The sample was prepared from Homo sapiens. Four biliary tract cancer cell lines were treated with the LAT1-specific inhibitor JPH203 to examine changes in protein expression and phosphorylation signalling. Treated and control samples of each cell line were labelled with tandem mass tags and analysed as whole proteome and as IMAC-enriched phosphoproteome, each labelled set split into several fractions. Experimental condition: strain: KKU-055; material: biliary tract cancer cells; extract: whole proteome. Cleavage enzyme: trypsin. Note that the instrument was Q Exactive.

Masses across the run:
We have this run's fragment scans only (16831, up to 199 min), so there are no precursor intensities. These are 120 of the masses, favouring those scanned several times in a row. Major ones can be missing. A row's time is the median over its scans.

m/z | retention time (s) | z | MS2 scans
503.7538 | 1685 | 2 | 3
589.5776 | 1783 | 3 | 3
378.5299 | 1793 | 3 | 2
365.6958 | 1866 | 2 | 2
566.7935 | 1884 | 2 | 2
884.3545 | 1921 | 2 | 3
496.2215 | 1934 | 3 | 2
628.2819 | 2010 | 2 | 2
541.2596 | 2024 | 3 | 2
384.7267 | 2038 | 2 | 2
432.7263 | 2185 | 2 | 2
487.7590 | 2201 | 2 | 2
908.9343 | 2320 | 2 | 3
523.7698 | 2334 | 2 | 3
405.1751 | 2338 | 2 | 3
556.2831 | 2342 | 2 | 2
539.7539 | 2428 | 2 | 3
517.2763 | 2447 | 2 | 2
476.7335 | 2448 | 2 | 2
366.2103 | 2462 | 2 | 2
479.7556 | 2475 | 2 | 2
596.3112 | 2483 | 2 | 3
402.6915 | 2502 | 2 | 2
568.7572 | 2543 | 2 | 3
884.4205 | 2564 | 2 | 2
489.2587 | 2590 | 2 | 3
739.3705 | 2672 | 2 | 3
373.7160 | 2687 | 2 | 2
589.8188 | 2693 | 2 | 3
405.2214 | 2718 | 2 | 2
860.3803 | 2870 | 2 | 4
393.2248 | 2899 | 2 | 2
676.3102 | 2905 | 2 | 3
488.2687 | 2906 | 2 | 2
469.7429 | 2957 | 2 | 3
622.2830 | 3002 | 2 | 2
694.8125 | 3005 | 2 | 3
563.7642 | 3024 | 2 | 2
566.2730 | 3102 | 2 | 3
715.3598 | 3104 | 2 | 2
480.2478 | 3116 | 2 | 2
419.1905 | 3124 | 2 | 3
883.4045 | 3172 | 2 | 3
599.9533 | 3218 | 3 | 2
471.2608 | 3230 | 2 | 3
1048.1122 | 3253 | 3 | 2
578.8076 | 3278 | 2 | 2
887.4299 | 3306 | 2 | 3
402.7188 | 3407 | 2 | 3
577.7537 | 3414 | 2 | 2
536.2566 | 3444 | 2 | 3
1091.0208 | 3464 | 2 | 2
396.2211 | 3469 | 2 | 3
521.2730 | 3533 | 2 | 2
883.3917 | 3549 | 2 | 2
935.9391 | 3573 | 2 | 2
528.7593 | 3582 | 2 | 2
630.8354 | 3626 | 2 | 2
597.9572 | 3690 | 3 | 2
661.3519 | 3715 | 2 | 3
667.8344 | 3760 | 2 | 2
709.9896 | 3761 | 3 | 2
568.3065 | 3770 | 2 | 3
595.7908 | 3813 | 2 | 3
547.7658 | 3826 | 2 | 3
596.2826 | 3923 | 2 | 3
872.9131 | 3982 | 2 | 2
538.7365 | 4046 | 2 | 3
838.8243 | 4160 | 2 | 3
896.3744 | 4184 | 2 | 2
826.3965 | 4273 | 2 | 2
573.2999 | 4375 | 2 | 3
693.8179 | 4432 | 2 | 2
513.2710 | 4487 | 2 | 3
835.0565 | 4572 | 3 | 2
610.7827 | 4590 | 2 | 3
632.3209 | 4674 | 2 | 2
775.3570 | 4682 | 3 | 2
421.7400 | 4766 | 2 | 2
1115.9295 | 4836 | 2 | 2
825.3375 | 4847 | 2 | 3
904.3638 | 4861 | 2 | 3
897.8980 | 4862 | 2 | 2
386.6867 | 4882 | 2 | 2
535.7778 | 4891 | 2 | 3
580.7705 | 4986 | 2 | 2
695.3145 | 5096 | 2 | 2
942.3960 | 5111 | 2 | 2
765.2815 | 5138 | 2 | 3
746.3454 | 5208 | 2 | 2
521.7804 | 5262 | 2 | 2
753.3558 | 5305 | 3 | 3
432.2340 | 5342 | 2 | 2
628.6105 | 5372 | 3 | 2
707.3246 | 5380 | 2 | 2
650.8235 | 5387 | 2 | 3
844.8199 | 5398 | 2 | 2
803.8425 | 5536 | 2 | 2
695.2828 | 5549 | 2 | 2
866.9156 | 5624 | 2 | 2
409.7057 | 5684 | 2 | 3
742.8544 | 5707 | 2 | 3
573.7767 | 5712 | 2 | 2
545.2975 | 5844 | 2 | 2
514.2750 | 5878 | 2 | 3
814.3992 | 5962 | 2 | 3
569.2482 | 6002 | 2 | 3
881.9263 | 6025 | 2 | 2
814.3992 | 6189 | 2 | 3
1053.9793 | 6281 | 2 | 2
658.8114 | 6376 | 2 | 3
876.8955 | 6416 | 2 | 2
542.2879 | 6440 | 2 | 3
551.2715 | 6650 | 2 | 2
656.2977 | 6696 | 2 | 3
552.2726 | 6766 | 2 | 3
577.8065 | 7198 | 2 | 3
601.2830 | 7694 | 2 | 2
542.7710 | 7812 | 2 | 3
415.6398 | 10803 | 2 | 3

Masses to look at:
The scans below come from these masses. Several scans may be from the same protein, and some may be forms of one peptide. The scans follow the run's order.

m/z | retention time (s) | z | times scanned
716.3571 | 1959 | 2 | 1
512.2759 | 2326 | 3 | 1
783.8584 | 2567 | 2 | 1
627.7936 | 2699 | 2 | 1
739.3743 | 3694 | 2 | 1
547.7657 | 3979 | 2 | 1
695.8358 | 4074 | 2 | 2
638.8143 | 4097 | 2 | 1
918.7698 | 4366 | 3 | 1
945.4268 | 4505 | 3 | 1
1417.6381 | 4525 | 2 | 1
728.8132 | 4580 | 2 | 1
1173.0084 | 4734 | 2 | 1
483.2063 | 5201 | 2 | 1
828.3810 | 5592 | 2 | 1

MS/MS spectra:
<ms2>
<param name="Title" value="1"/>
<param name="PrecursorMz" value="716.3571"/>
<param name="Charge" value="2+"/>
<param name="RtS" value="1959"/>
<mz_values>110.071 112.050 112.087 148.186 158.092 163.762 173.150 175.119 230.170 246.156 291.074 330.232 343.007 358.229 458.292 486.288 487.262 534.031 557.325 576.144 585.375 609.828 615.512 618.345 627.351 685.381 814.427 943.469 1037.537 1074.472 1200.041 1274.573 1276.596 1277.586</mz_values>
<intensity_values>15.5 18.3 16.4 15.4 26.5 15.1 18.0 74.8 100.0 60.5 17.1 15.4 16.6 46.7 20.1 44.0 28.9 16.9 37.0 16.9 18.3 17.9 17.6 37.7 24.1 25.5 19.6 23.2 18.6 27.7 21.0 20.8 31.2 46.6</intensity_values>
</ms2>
Likeliest peptide: (tmt)-QQAQEENEAR (99%)
Protein: Doublesex- and mab-3-related transcription factor A2 (DMRTA2, Q96SC8)
Peak labels: 175.119 [y1] | 246.156 [y2] | 1074.472 [y9] | 358.229 [b1] | 486.288 [b2] | 557.325 [b3] | 685.381 [b4] | 814.427 [b5] | 943.469 [b6] | 158.092 [y1-17] | 330.232 [a1] | 458.292 [a2] | 112.087 [Imm-R-17] | 230.170 [intact tag]

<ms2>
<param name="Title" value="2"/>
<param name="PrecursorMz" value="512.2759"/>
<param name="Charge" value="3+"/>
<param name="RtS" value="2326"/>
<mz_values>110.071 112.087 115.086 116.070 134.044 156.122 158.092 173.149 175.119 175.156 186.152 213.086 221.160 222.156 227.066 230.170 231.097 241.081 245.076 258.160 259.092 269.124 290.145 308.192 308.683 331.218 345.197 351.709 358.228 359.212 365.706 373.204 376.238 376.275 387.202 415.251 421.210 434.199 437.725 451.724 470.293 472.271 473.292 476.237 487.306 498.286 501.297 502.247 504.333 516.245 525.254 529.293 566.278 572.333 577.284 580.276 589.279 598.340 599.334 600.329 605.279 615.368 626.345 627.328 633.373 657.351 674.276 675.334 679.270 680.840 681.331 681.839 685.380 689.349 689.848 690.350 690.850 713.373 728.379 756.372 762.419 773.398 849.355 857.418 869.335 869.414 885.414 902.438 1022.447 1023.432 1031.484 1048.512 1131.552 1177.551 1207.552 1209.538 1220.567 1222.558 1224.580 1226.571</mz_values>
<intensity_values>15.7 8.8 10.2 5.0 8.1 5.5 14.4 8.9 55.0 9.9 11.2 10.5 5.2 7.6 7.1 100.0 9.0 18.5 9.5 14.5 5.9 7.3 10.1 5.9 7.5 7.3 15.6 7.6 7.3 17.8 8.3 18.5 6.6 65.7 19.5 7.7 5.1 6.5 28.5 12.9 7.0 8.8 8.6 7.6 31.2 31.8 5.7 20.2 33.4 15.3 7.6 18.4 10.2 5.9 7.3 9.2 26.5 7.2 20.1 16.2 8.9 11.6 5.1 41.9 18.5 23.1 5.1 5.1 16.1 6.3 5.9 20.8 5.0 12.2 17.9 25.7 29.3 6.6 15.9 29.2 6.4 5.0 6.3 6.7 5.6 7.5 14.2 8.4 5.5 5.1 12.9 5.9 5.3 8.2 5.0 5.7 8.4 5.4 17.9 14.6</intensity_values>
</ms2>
Likeliest peptide: (tmt)-EREEEEQK(tmt) (99%)
Protein: U2 small nuclear ribonucleoprotein auxiliary factor 35 kDa subunit-related protein 2 (ZRSR2, Q15696) (or a close relative)
Peak labels: 376.275 [y1] | 504.333 [y2] | 633.373 [y3] | 762.419 [y4] | 359.212 [b1] | 258.160 [b2^2] | 773.398 [b4] | 387.202 [b4^2] | 902.438 [b5] | 451.724 [b5^2] | 1031.484 [b6] | 516.245 [b6^2] | 580.276 [b7^2] | 487.306 [y2-17] | 615.368 [y3-18] | 437.725 [y5-17^2] | 498.286 [b2-17] | 626.345 [b3-18] | 627.328 [b3-17] | 756.372 [b4-17] | 885.414 [b5-17] | 331.218 [a1] | 112.087 [Imm-R-17] | 230.170 [intact tag]

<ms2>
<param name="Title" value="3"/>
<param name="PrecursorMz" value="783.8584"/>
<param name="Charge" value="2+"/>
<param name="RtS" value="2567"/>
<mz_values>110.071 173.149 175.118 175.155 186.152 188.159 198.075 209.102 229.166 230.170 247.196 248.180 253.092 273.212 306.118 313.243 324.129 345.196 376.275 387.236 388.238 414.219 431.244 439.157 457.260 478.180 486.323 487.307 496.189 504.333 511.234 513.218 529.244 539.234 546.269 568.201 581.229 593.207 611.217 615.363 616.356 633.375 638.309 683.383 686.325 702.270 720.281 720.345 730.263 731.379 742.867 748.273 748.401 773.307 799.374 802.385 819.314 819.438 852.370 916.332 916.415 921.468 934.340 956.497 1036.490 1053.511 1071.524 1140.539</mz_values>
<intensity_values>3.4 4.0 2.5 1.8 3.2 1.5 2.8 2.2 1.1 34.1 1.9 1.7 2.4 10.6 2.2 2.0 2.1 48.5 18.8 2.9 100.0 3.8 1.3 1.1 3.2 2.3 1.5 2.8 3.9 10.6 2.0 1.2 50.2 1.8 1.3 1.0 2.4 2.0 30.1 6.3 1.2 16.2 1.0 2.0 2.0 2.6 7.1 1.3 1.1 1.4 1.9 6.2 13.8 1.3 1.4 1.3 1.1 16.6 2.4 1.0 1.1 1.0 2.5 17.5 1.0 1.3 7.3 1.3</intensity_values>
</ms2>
Likeliest peptide: (tmt)-DC(triox)DHADEQK(tmt) (90%)
Protein: CCHC-type zinc finger nucleic acid binding protein (CNBP, P62633)
Peak labels: 376.275 [y1] | 504.333 [y2] | 633.375 [y3] | 748.401 [y4] | 819.438 [y5] | 956.497 [y6] | 1071.524 [y7] | 345.196 [b1] | 496.189 [b2] | 611.217 [b3] | 748.273 [b4] | 819.314 [b5] | 934.340 [b6] | 486.323 [y2-18] | 487.307 [y2-17] | 615.363 [y3-18] | 731.379 [y4-17] | 1053.511 [y7-18] | 478.180 [b2-18] | 593.207 [b3-18] | 730.263 [b4-18] | 916.332 [b6-18] | 720.281 [a4] | 209.102 [int. HA] | 253.092 [int. DH] | 324.129 [int. DHA] | 439.157 [int. DHAD] | 110.071 [Imm-H] | 230.170 [intact tag]

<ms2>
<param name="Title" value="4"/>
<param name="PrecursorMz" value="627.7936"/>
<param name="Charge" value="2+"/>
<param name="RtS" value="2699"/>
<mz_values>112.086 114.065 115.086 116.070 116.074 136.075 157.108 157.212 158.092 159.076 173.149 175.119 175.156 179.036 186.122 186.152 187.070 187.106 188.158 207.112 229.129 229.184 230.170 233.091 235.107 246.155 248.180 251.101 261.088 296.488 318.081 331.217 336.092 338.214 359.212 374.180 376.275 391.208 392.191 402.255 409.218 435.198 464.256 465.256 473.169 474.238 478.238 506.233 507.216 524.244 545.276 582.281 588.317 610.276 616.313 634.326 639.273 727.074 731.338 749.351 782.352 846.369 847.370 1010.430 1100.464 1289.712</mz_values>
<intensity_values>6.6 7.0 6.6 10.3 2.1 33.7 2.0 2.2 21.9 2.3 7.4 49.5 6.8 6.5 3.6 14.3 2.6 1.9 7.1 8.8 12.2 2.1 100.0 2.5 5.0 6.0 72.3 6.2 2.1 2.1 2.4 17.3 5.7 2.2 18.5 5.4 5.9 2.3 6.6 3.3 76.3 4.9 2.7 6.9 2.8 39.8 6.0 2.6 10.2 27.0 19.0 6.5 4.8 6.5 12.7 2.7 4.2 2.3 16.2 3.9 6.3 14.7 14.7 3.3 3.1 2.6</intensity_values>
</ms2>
Likeliest peptide: (tmt)-EDAAN(deam)N(deam)YAR (99%)
Protein: Tubulin alpha-1B chain (TUBA1B, P68363) (or a close relative)
Peak labels: 175.119 [y1] | 246.155 [y2] | 409.218 [y3] | 524.244 [y4] | 639.273 [y5] | 359.212 [b1] | 474.238 [b2] | 545.276 [b3] | 616.313 [b4] | 731.338 [b5] | 846.369 [b6] | 157.108 [y1-18] | 158.092 [y1-17] | 229.129 [y2-17] | 391.208 [y3-18] | 392.191 [y3-17] | 506.233 [y4-18] | 507.216 [y4-17] | 331.217 [a1] | 588.317 [a4] | 159.076 [int. DA-28] | 187.070 [int. DA] | 207.112 [int. YA-28] | 235.107 [int. YA] | 112.086 [Imm-R-17] | 136.075 [Imm-Y] | 230.170 [intact tag] | 847.370 [b6 iso1]

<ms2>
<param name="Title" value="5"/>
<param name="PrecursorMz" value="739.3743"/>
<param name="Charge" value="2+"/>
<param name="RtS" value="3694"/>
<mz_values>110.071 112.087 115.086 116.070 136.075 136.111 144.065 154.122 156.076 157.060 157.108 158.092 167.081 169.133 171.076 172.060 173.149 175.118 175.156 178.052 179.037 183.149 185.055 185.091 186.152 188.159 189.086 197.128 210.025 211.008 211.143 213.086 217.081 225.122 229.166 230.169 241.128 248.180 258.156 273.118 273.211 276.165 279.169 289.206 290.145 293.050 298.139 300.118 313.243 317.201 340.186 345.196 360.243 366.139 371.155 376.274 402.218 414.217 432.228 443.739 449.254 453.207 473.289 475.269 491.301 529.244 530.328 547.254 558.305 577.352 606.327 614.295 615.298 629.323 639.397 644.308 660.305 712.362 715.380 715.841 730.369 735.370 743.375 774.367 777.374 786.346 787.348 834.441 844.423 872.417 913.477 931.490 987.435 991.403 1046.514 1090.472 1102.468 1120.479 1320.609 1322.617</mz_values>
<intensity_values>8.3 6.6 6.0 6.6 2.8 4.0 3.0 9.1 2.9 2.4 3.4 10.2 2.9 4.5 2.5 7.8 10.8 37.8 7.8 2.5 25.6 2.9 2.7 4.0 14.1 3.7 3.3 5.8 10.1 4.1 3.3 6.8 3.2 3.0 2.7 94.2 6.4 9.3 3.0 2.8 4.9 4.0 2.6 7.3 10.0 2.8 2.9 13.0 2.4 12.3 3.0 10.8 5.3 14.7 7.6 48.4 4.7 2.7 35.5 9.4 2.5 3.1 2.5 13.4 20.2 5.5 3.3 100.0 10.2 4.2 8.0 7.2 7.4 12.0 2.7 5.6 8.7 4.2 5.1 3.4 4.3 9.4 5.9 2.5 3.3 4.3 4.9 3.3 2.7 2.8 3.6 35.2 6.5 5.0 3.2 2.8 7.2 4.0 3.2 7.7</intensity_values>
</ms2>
Likeliest peptide: (tmt)-SDDPVEDDK(tmt) (99%)
Protein: RNA-binding region-containing protein 3 (RNPC3, Q96LT9)
Peak labels: 376.274 [y1] | 491.301 [y2] | 606.327 [y3] | 735.370 [y4] | 834.441 [y5] | 931.490 [y6] | 1046.514 [y7] | 317.201 [b1] | 432.228 [b2] | 547.254 [b3] | 644.308 [b4] | 743.375 [b5] | 872.417 [b6] | 987.435 [b7] | 1102.468 [b8] | 473.289 [y2-18] | 913.477 [y6-18] | 414.217 [b2-18] | 529.244 [b3-18] | 289.206 [a1] | 715.380 [a5] | 844.423 [a6] | 730.369 [parent-18^2] | 230.169 [intact tag]

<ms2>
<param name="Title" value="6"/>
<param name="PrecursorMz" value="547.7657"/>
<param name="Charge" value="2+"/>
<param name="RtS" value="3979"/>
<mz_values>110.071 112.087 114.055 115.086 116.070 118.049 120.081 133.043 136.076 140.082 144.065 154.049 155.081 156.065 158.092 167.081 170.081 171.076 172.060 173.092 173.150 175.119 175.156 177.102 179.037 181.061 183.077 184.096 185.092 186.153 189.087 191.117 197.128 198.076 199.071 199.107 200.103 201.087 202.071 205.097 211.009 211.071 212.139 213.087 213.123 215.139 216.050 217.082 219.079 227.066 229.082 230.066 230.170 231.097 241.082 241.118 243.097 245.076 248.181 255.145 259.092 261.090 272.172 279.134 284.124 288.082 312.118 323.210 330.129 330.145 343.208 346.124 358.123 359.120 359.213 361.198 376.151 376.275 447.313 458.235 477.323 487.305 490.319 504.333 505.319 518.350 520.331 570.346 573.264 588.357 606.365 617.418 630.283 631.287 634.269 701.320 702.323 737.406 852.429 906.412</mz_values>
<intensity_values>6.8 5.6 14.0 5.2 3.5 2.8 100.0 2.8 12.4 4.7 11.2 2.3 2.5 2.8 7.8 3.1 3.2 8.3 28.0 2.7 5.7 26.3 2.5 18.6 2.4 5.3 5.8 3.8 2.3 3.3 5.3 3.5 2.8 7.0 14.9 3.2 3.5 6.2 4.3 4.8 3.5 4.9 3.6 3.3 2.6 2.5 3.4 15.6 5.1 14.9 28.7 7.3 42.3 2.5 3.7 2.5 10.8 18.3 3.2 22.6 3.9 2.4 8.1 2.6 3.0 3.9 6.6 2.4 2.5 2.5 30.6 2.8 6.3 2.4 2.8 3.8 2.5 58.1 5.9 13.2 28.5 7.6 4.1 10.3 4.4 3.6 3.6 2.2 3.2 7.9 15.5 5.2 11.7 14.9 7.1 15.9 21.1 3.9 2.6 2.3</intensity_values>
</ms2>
Likeliest peptide: (ac)-AEDMETK(tmt) (99%)
Protein: Cytochrome c oxidase subunit 6B1 (COX6B1, P14854)
Peak labels: 376.275 [y1] | 477.323 [y2] | 606.365 [y3] | 737.406 [y4] | 852.429 [y5] | 114.055 [b1] | 243.097 [b2] | 358.123 [b3] | 588.357 [y3-18] | 330.129 [a3] | 230.170 [intact tag]

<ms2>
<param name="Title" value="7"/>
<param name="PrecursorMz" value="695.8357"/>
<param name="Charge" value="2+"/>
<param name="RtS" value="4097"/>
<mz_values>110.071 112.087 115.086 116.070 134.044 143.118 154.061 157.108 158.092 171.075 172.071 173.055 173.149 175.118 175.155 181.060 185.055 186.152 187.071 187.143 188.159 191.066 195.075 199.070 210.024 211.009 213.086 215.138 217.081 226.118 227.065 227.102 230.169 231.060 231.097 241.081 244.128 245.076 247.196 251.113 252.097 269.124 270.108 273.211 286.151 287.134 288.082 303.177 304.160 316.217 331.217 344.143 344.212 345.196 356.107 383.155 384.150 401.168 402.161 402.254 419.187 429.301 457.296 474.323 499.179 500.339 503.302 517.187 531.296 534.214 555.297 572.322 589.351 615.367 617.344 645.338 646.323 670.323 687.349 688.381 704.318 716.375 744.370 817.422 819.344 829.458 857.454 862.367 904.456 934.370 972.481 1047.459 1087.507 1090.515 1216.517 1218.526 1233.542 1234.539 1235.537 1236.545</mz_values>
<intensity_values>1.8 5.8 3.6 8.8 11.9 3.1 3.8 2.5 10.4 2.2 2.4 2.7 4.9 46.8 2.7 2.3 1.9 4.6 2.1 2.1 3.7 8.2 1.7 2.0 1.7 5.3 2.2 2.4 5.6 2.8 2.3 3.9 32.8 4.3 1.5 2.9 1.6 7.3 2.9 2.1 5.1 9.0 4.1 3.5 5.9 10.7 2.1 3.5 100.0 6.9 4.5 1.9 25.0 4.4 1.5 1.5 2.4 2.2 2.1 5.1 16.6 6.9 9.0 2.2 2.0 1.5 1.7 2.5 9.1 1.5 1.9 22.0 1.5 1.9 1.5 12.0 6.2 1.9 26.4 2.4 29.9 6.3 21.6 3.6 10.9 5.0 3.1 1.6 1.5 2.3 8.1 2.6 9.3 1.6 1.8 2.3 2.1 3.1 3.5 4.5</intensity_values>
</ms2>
Likeliest peptide: (tmt)-NLDDGIDDER (99%)
Protein: Polyadenylate-binding protein 1 (PABPC1, P11940) (or a close relative)
Peak labels: 175.118 [y1] | 304.160 [y2] | 419.187 [y3] | 534.214 [y4] | 704.318 [y6] | 819.344 [y7] | 934.370 [y8] | 1047.459 [y9] | 344.212 [b1] | 457.296 [b2] | 572.322 [b3] | 687.349 [b4] | 744.370 [b5] | 857.454 [b6] | 972.481 [b7] | 1087.507 [b8] | 157.108 [y1-18] | 158.092 [y1-17] | 286.151 [y2-18] | 287.134 [y2-17] | 402.161 [y3-17] | 517.187 [y4-17] | 401.168 [y7-18^2] | 555.297 [b3-17] | 670.323 [b4-17] | 316.217 [a1] | 429.301 [a2] | 716.375 [a5] | 829.458 [a6] | 173.055 [int. DG] | 217.081 [int. DE-28] | 227.065 [int. DE-18] | 231.060 [int. DD] | 245.076 [int. DE] | 288.082 [int. DDG] | 344.143 [int. LDD] | 112.087 [Imm-R-17] | 230.169 [intact tag]

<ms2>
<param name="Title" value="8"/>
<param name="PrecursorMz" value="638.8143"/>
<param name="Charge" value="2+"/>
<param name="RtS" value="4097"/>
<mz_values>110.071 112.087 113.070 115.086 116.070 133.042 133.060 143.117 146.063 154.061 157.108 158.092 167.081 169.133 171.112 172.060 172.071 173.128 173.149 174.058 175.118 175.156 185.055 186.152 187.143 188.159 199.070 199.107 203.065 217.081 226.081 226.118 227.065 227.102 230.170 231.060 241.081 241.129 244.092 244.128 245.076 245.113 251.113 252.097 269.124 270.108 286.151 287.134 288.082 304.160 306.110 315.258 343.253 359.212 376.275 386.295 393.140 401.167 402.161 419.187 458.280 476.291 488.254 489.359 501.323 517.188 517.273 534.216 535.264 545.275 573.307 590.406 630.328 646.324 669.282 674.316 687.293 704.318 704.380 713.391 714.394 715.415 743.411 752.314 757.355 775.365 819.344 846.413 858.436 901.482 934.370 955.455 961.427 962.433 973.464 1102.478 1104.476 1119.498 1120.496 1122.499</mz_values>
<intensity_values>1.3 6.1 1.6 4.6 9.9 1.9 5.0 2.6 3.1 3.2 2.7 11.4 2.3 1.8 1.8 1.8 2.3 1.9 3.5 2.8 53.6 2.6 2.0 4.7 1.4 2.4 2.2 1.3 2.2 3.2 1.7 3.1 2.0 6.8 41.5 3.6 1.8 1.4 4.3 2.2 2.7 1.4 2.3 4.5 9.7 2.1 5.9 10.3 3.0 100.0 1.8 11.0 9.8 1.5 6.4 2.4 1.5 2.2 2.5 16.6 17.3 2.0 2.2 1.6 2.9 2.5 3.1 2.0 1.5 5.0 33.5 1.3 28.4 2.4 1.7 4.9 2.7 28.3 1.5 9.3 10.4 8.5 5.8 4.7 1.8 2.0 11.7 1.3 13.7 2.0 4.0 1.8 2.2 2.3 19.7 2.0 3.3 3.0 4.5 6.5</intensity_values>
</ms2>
Relative to scan 7, the neutral mass is about 114.04 Da lighter. Shared peaks include that scan's y1, y2, y3, y4, y6, y7 and y8. Moved by the same mass: scan 7's b2 to 343.253 (b1 here), b3 to 458.280 (b2 here), b4 to 573.307 (b3 here), b5 to 630.328 (b4 here), b6 to 743.411 (b5 here).
Likeliest peptide: (tmt)-LDDGIDDER (99%)
Protein: Polyadenylate-binding protein 1 (PABPC1, P11940) (or a close relative)
Peak labels: 175.118 [y1] | 304.160 [y2] | 419.187 [y3] | 534.216 [y4] | 704.318 [y6] | 819.344 [y7] | 934.370 [y8] | 343.253 [b1] | 458.280 [b2] | 573.307 [b3] | 630.328 [b4] | 743.411 [b5] | 858.436 [b6] | 973.464 [b7] | 157.108 [y1-18] | 158.092 [y1-17] | 286.151 [y2-18] | 287.134 [y2-17] | 402.161 [y3-17] | 517.188 [y4-17] | 687.293 [y6-17] | 401.167 [y7-18^2] | 955.455 [b7-18] | 315.258 [a1] | 715.415 [a5] | 143.117 [int. GI-28] | 171.112 [int. GI] | 203.065 [int. DD-28] | 217.081 [int. DE-28] | 227.065 [int. DE-18] | 231.060 [int. DD] | 245.076 [int. DE] | 288.082 [int. DDG] | 112.087 [Imm-R-17] | 230.170 [intact tag]

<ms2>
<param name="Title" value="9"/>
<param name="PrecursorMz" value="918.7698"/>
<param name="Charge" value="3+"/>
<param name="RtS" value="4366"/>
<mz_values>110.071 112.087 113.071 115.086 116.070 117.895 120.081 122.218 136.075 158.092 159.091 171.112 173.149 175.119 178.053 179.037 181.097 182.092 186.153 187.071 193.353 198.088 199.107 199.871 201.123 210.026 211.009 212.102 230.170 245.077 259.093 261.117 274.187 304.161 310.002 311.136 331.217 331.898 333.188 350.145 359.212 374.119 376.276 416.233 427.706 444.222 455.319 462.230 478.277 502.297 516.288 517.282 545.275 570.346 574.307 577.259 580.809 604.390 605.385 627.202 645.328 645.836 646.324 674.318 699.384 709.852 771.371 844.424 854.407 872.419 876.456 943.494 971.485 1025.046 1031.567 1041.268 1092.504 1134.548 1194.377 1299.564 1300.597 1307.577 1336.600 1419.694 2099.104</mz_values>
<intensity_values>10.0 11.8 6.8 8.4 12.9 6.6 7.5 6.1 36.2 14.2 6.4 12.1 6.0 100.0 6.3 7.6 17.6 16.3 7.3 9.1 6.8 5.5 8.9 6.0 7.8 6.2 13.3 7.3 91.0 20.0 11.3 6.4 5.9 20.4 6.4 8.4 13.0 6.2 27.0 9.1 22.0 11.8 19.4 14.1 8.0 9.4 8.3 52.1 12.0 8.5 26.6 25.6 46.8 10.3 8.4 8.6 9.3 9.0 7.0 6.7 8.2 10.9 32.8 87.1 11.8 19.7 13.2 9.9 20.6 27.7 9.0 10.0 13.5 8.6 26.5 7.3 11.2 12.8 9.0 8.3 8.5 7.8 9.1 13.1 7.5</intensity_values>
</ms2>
Likeliest peptide: (tmt)-EGEEPTVYSDEEEPK(tmt)DESAR (99%)
Protein: Membrane-associated progesterone receptor component 1 (PGRMC1, O00264)
Peak labels: 175.119 [y1] | 333.188 [y3] | 462.230 [y4] | 577.259 [y5] | 1031.567 [y7] | 516.288 [y7^2] | 580.809 [y8^2] | 645.328 [y9^2] | 709.852 [y10^2] | 359.212 [b1] | 416.233 [b2] | 545.275 [b3] | 674.318 [b4] | 771.371 [b5] | 872.419 [b6] | 971.485 [b7] | 1134.548 [b8] | 1336.600 [b10] | 158.092 [y1-17] | 444.222 [y4-18] | 854.407 [b6-18] | 331.217 [a1] | 517.282 [a3] | 646.324 [a4] | 844.424 [a6] | 943.494 [a7] | 171.112 [int. PT-28] | 181.097 [int. PT-18] | 187.071 [int. GE] | 199.107 [int. PT] | 201.123 [int. TV] | 245.077 [int. DE] | 259.093 [int. EE] | 374.119 [int. DEE] | 455.319 [int. PK(tmt)] | 570.346 [int. PK(tmt)D] | 699.384 [int. EPK(tmt)D] | 112.087 [Imm-R-17] | 136.075 [Imm-Y] | 230.170 [intact tag] | 645.836 [y9^2 iso1]

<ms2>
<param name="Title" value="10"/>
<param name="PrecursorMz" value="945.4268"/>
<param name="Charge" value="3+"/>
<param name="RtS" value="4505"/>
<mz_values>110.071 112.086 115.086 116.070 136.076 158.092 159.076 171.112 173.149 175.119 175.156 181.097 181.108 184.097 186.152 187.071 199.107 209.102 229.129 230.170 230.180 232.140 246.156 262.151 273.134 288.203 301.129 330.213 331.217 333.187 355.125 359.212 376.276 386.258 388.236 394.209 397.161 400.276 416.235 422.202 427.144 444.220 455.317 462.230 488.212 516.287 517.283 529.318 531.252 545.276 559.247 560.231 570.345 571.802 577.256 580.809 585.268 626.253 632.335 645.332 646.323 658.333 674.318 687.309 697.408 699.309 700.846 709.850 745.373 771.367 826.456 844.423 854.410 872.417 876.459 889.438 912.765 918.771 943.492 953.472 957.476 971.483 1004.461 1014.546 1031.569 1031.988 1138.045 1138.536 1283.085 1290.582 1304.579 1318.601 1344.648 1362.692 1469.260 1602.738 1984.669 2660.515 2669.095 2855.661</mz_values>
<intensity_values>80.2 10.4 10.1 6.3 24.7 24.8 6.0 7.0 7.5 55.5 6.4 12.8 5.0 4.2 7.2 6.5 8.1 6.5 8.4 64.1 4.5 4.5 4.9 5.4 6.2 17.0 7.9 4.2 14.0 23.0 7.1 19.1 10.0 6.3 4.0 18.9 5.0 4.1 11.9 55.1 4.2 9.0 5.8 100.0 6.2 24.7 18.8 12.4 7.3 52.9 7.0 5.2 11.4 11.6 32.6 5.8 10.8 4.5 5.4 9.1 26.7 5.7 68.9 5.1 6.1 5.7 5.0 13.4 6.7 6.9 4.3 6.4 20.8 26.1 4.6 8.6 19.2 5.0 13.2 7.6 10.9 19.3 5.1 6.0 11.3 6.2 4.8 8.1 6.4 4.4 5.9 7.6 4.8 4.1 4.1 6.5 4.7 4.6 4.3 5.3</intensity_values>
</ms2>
Compared with scan 9, this peptide measures about 79.97 Da heavier. The peaks in common include scan 9's y3, y4, y5, y7, y7^2, y8^2, y9^2 and y10^2.
Likeliest peptide: (tmt)-EGEEPTVYS(ph)DEEEPK(tmt)DESAR (99%)
Protein: Membrane-associated progesterone receptor component 1 (PGRMC1, O00264)
Peak labels: 175.119 [y1] | 246.156 [y2] | 333.187 [y3] | 462.230 [y4] | 577.256 [y5] | 1031.569 [y7] | 516.287 [y7^2] | 580.809 [y8^2] | 645.332 [y9^2] | 709.850 [y10^2] | 359.212 [b1] | 416.235 [b2] | 545.276 [b3] | 674.318 [b4] | 771.367 [b5] | 872.417 [b6] | 971.483 [b7] | 158.092 [y1-17] | 229.129 [y2-17] | 444.220 [y4-18] | 559.247 [y5-18] | 560.231 [y5-17] | 1014.546 [y7-17] | 571.802 [y8-18^2] | 700.846 [y10-18^2] | 1602.738 [y12-98] | 1031.988 [y16-98^2] | 854.410 [b6-18] | 953.472 [b7-18] | 1318.601 [b10-98] | 1138.045 [b16-98^2] | 331.217 [a1] | 388.236 [a2] | 517.283 [a3] | 646.323 [a4] | 844.423 [a6] | 943.492 [a7] | 912.765 [parent-98^3] | 159.076 [int. SA] | 171.112 [int. PT-28] | 181.097 [int. PT-18] | 187.071 [int. GE] | 199.107 [int. PT] | 455.317 [int. PK(tmt)] | 570.345 [int. PK(tmt)D] | 112.086 [Imm-R-17] | 136.076 [Imm-Y] | 230.170 [intact tag] | 1138.536 [b16-98^2 iso1]

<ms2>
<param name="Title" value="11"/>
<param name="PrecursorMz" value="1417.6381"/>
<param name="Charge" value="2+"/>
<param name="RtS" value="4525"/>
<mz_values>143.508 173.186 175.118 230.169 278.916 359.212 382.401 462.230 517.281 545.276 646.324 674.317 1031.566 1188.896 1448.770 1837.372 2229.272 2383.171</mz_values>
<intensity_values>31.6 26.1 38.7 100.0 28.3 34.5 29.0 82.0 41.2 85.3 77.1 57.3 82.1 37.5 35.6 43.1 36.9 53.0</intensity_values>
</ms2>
The same neutral mass as scan 10, at another charge and at about the same time. A modification may sit on another residue here, which would move the fragments between the two sites. The peaks in common include scan 10's b1, b3, b4, y1, y4 and y7.
Likeliest peptide: (tmt)-EGEEPT(ph)VYSDEEEPK(tmt)DESAR (50%) / (tmt)-EGEEPTVYS(ph)DEEEPK(tmt)DESAR (20%) / (tmt)-EGEEPTVY(ph)SDEEEPK(tmt)DESAR (15%)
The site of the modification is ambiguous.
Protein: Membrane-associated progesterone receptor component 1 (PGRMC1, O00264)
Peak labels for the first candidate: 175.118 [y1] | 462.230 [y4] | 1031.566 [y7] | 359.212 [b1] | 545.276 [b3] | 674.317 [b4] | 517.281 [a3] | 646.324 [a4] | 230.169 [intact tag]

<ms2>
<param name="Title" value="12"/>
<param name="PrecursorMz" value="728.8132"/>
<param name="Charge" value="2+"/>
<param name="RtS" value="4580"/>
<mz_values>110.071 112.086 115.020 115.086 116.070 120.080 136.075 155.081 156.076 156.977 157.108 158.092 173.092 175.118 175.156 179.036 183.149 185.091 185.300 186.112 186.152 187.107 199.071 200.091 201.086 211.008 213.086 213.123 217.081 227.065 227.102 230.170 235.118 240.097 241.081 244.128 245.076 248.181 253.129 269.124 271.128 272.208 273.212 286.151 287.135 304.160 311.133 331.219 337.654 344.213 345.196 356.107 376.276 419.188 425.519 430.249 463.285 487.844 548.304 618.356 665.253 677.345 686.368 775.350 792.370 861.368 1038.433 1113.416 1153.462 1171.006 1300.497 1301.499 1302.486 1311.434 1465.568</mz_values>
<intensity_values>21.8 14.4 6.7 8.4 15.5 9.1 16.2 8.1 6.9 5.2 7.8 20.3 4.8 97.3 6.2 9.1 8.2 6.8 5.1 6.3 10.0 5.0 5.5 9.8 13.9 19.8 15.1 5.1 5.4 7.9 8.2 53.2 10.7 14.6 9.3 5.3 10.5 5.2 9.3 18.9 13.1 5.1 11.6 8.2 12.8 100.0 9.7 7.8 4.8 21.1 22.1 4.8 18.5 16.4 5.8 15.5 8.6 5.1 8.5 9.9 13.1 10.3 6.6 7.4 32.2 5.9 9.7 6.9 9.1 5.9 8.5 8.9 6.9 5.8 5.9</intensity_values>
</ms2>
Likeliest peptide: (tmt)-NFGEDMDDER (99%)
Protein: Polyadenylate-binding protein 1 (PABPC1, P11940) (or a close relative)
Peak labels: 175.118 [y1] | 304.160 [y2] | 419.188 [y3] | 665.253 [y5] | 1113.416 [y9] | 344.213 [b1] | 548.304 [b3] | 677.345 [b4] | 792.370 [b5] | 1038.433 [b7] | 1153.462 [b8] | 157.108 [y1-18] | 158.092 [y1-17] | 286.151 [y2-18] | 287.135 [y2-17] | 775.350 [b5-17] | 463.285 [a2] | 112.086 [Imm-R-17] | 120.080 [Imm-F] | 230.170 [intact tag]

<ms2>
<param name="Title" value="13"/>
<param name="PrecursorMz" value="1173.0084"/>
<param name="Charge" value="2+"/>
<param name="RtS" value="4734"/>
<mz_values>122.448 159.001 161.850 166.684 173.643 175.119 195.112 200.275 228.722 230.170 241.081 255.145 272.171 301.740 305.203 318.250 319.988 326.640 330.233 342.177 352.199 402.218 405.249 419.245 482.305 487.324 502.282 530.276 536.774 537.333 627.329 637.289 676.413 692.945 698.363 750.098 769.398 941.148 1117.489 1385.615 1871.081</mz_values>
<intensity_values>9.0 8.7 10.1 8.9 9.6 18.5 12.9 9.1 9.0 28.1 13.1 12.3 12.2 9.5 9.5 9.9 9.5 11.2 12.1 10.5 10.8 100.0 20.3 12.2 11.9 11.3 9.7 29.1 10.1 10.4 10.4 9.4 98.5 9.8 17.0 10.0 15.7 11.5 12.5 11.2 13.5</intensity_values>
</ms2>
Likeliest peptide: (tmt)-GDQPAAS(ph)GDSDDDEPPPLPR (45%) / (tmt)-GDQPAASGDS(ph)DDDEPPPLPR (45%)
The site of the modification is ambiguous.
Protein: Membrane-associated progesterone receptor component 1 (PGRMC1, O00264)
Peak labels for the first candidate: 175.119 [y1] | 272.171 [y2] | 482.305 [y4] | 676.413 [y6] | 402.218 [b2] | 530.276 [b3] | 627.329 [b4] | 698.363 [b5] | 769.398 [b6] | 255.145 [y2-17] | 502.282 [a3] | 195.112 [int. PP] | 405.249 [int. PPPL] | 230.170 [intact tag]

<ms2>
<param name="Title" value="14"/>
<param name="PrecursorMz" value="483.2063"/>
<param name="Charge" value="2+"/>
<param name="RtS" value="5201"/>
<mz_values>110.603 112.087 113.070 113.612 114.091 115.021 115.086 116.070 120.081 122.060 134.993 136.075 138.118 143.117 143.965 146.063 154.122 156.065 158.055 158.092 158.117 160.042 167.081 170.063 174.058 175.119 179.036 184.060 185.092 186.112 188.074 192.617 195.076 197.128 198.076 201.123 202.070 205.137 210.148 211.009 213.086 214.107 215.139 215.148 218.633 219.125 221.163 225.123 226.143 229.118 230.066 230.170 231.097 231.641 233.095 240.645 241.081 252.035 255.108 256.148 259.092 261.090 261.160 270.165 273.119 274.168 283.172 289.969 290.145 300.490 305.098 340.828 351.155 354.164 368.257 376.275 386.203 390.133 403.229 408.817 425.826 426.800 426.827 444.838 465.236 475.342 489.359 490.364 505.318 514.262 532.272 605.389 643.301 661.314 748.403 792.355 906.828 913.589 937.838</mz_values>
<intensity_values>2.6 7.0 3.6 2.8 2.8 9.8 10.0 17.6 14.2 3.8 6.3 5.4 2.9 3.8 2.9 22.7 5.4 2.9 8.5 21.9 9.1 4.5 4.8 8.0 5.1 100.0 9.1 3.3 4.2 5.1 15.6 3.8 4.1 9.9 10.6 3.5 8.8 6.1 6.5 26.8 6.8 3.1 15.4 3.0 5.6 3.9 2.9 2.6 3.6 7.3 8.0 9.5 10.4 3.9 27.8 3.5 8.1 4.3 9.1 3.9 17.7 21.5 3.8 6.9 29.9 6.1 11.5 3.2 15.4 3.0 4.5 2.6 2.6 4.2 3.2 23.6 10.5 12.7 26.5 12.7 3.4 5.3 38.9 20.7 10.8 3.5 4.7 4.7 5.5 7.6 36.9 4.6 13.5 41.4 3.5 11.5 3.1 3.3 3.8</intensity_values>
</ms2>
Likeliest peptide: (ac)-MMEEIDR (99%)
Protein: Protein FAM219A (FAM219A, Q8IW50)
Peak labels: 175.119 [y1] | 290.145 [y2] | 403.229 [y3] | 532.272 [y4] | 661.314 [y5] | 792.355 [y6] | 174.058 [b1] | 305.098 [b2] | 158.092 [y1-17] | 273.119 [y2-17] | 386.203 [y3-17] | 514.262 [y4-18] | 643.301 [y5-18] | 146.063 [a1] | 390.133 [int. MEE] | 112.087 [Imm-R-17]

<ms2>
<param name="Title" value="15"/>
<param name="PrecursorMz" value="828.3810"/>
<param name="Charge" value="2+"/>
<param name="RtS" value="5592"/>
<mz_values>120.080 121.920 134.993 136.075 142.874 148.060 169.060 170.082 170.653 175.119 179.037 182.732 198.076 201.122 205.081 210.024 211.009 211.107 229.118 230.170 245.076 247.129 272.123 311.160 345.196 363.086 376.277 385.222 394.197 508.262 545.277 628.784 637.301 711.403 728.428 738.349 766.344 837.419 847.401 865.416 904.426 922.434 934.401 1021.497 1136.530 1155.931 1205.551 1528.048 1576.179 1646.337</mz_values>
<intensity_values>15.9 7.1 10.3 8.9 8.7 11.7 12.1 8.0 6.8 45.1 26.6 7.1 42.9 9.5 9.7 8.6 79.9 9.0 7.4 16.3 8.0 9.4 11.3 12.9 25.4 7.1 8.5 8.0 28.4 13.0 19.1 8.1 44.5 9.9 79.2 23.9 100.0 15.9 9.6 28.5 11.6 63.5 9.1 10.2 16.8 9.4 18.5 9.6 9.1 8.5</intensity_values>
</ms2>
Likeliest peptide: (tmt)-DYEEVGVDSVEGE (99%)
Protein: Tubulin alpha-1B chain (TUBA1B, P68363) (or a close relative)
Peak labels: 148.060 [y1] | 205.081 [y2] | 345.196 [b1] | 508.262 [b2] | 637.301 [b3] | 766.344 [b4] | 865.416 [b5] | 922.434 [b6] | 1021.497 [b7] | 1136.530 [b8] | 847.401 [b5-18] | 904.426 [b6-18] | 1205.551 [b9-18] | 738.349 [a4] | 837.419 [a5] | 272.123 [int. GVD] | 136.075 [Imm-Y] | 230.170 [intact tag]

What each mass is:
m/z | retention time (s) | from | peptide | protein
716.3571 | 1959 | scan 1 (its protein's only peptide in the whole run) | (tmt)-QQAQEENEAR | DMRTA2 (rests on one peptide)
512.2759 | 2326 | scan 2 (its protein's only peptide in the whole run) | (tmt)-EREEEEQK(tmt) | ZRSR2 (or a close relative) (rests on one peptide)
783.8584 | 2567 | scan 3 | (tmt)-DC(triox)DHADEQK(tmt) | CNBP
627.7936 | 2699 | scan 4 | (tmt)-EDAAN(deam)N(deam)YAR | TUBA1B (or a close relative)
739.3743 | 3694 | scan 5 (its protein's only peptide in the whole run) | (tmt)-SDDPVEDDK(tmt) | RNPC3 (rests on one peptide)
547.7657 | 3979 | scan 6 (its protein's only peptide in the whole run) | (ac)-AEDMETK(tmt) | COX6B1 (rests on one peptide)
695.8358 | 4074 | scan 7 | (tmt)-NLDDGIDDER | PABPC1 (or a close relative)
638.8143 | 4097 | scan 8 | (tmt)-LDDGIDDER | PABPC1 (or a close relative)
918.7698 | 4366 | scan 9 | (tmt)-EGEEPTVYSDEEEPK(tmt)DESAR | PGRMC1
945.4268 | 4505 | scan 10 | (tmt)-EGEEPTVYS(ph)DEEEPK(tmt)DESAR | PGRMC1
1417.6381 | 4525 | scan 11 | (tmt)-EGEEPT(ph)VYSDEEEPK(tmt)DESAR (site uncertain) | PGRMC1
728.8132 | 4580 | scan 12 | (tmt)-NFGEDMDDER | PABPC1 (or a close relative)
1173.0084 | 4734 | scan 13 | (tmt)-GDQPAAS(ph)GDSDDDEPPPLPR (site uncertain) | PGRMC1
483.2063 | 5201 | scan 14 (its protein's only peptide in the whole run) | (ac)-MMEEIDR | FAM219A (rests on one peptide)
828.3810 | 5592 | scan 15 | (tmt)-DYEEVGVDSVEGE | TUBA1B (or a close relative)

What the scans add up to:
- Scans 4 and 15: 2 peptides of Tubulin alpha-1B chain (TUBA1B, P68363). These scans cover residues 97-105 and 431-443 of its 451 residues. Each could also come from a close relative.
- Scans 7, 8 and 12: 3 peptides of Polyadenylate-binding protein 1 (PABPC1, P11940). These scans cover residues 197-206 and 300-309 of its 636 residues. Each could also come from a close relative.
- Scans 9, 10, 11 and 13: 2 peptides of Membrane-associated progesterone receptor component 1 (PGRMC1, O00264). These scans cover residues 48-67 and 173-192 of its 195 residues.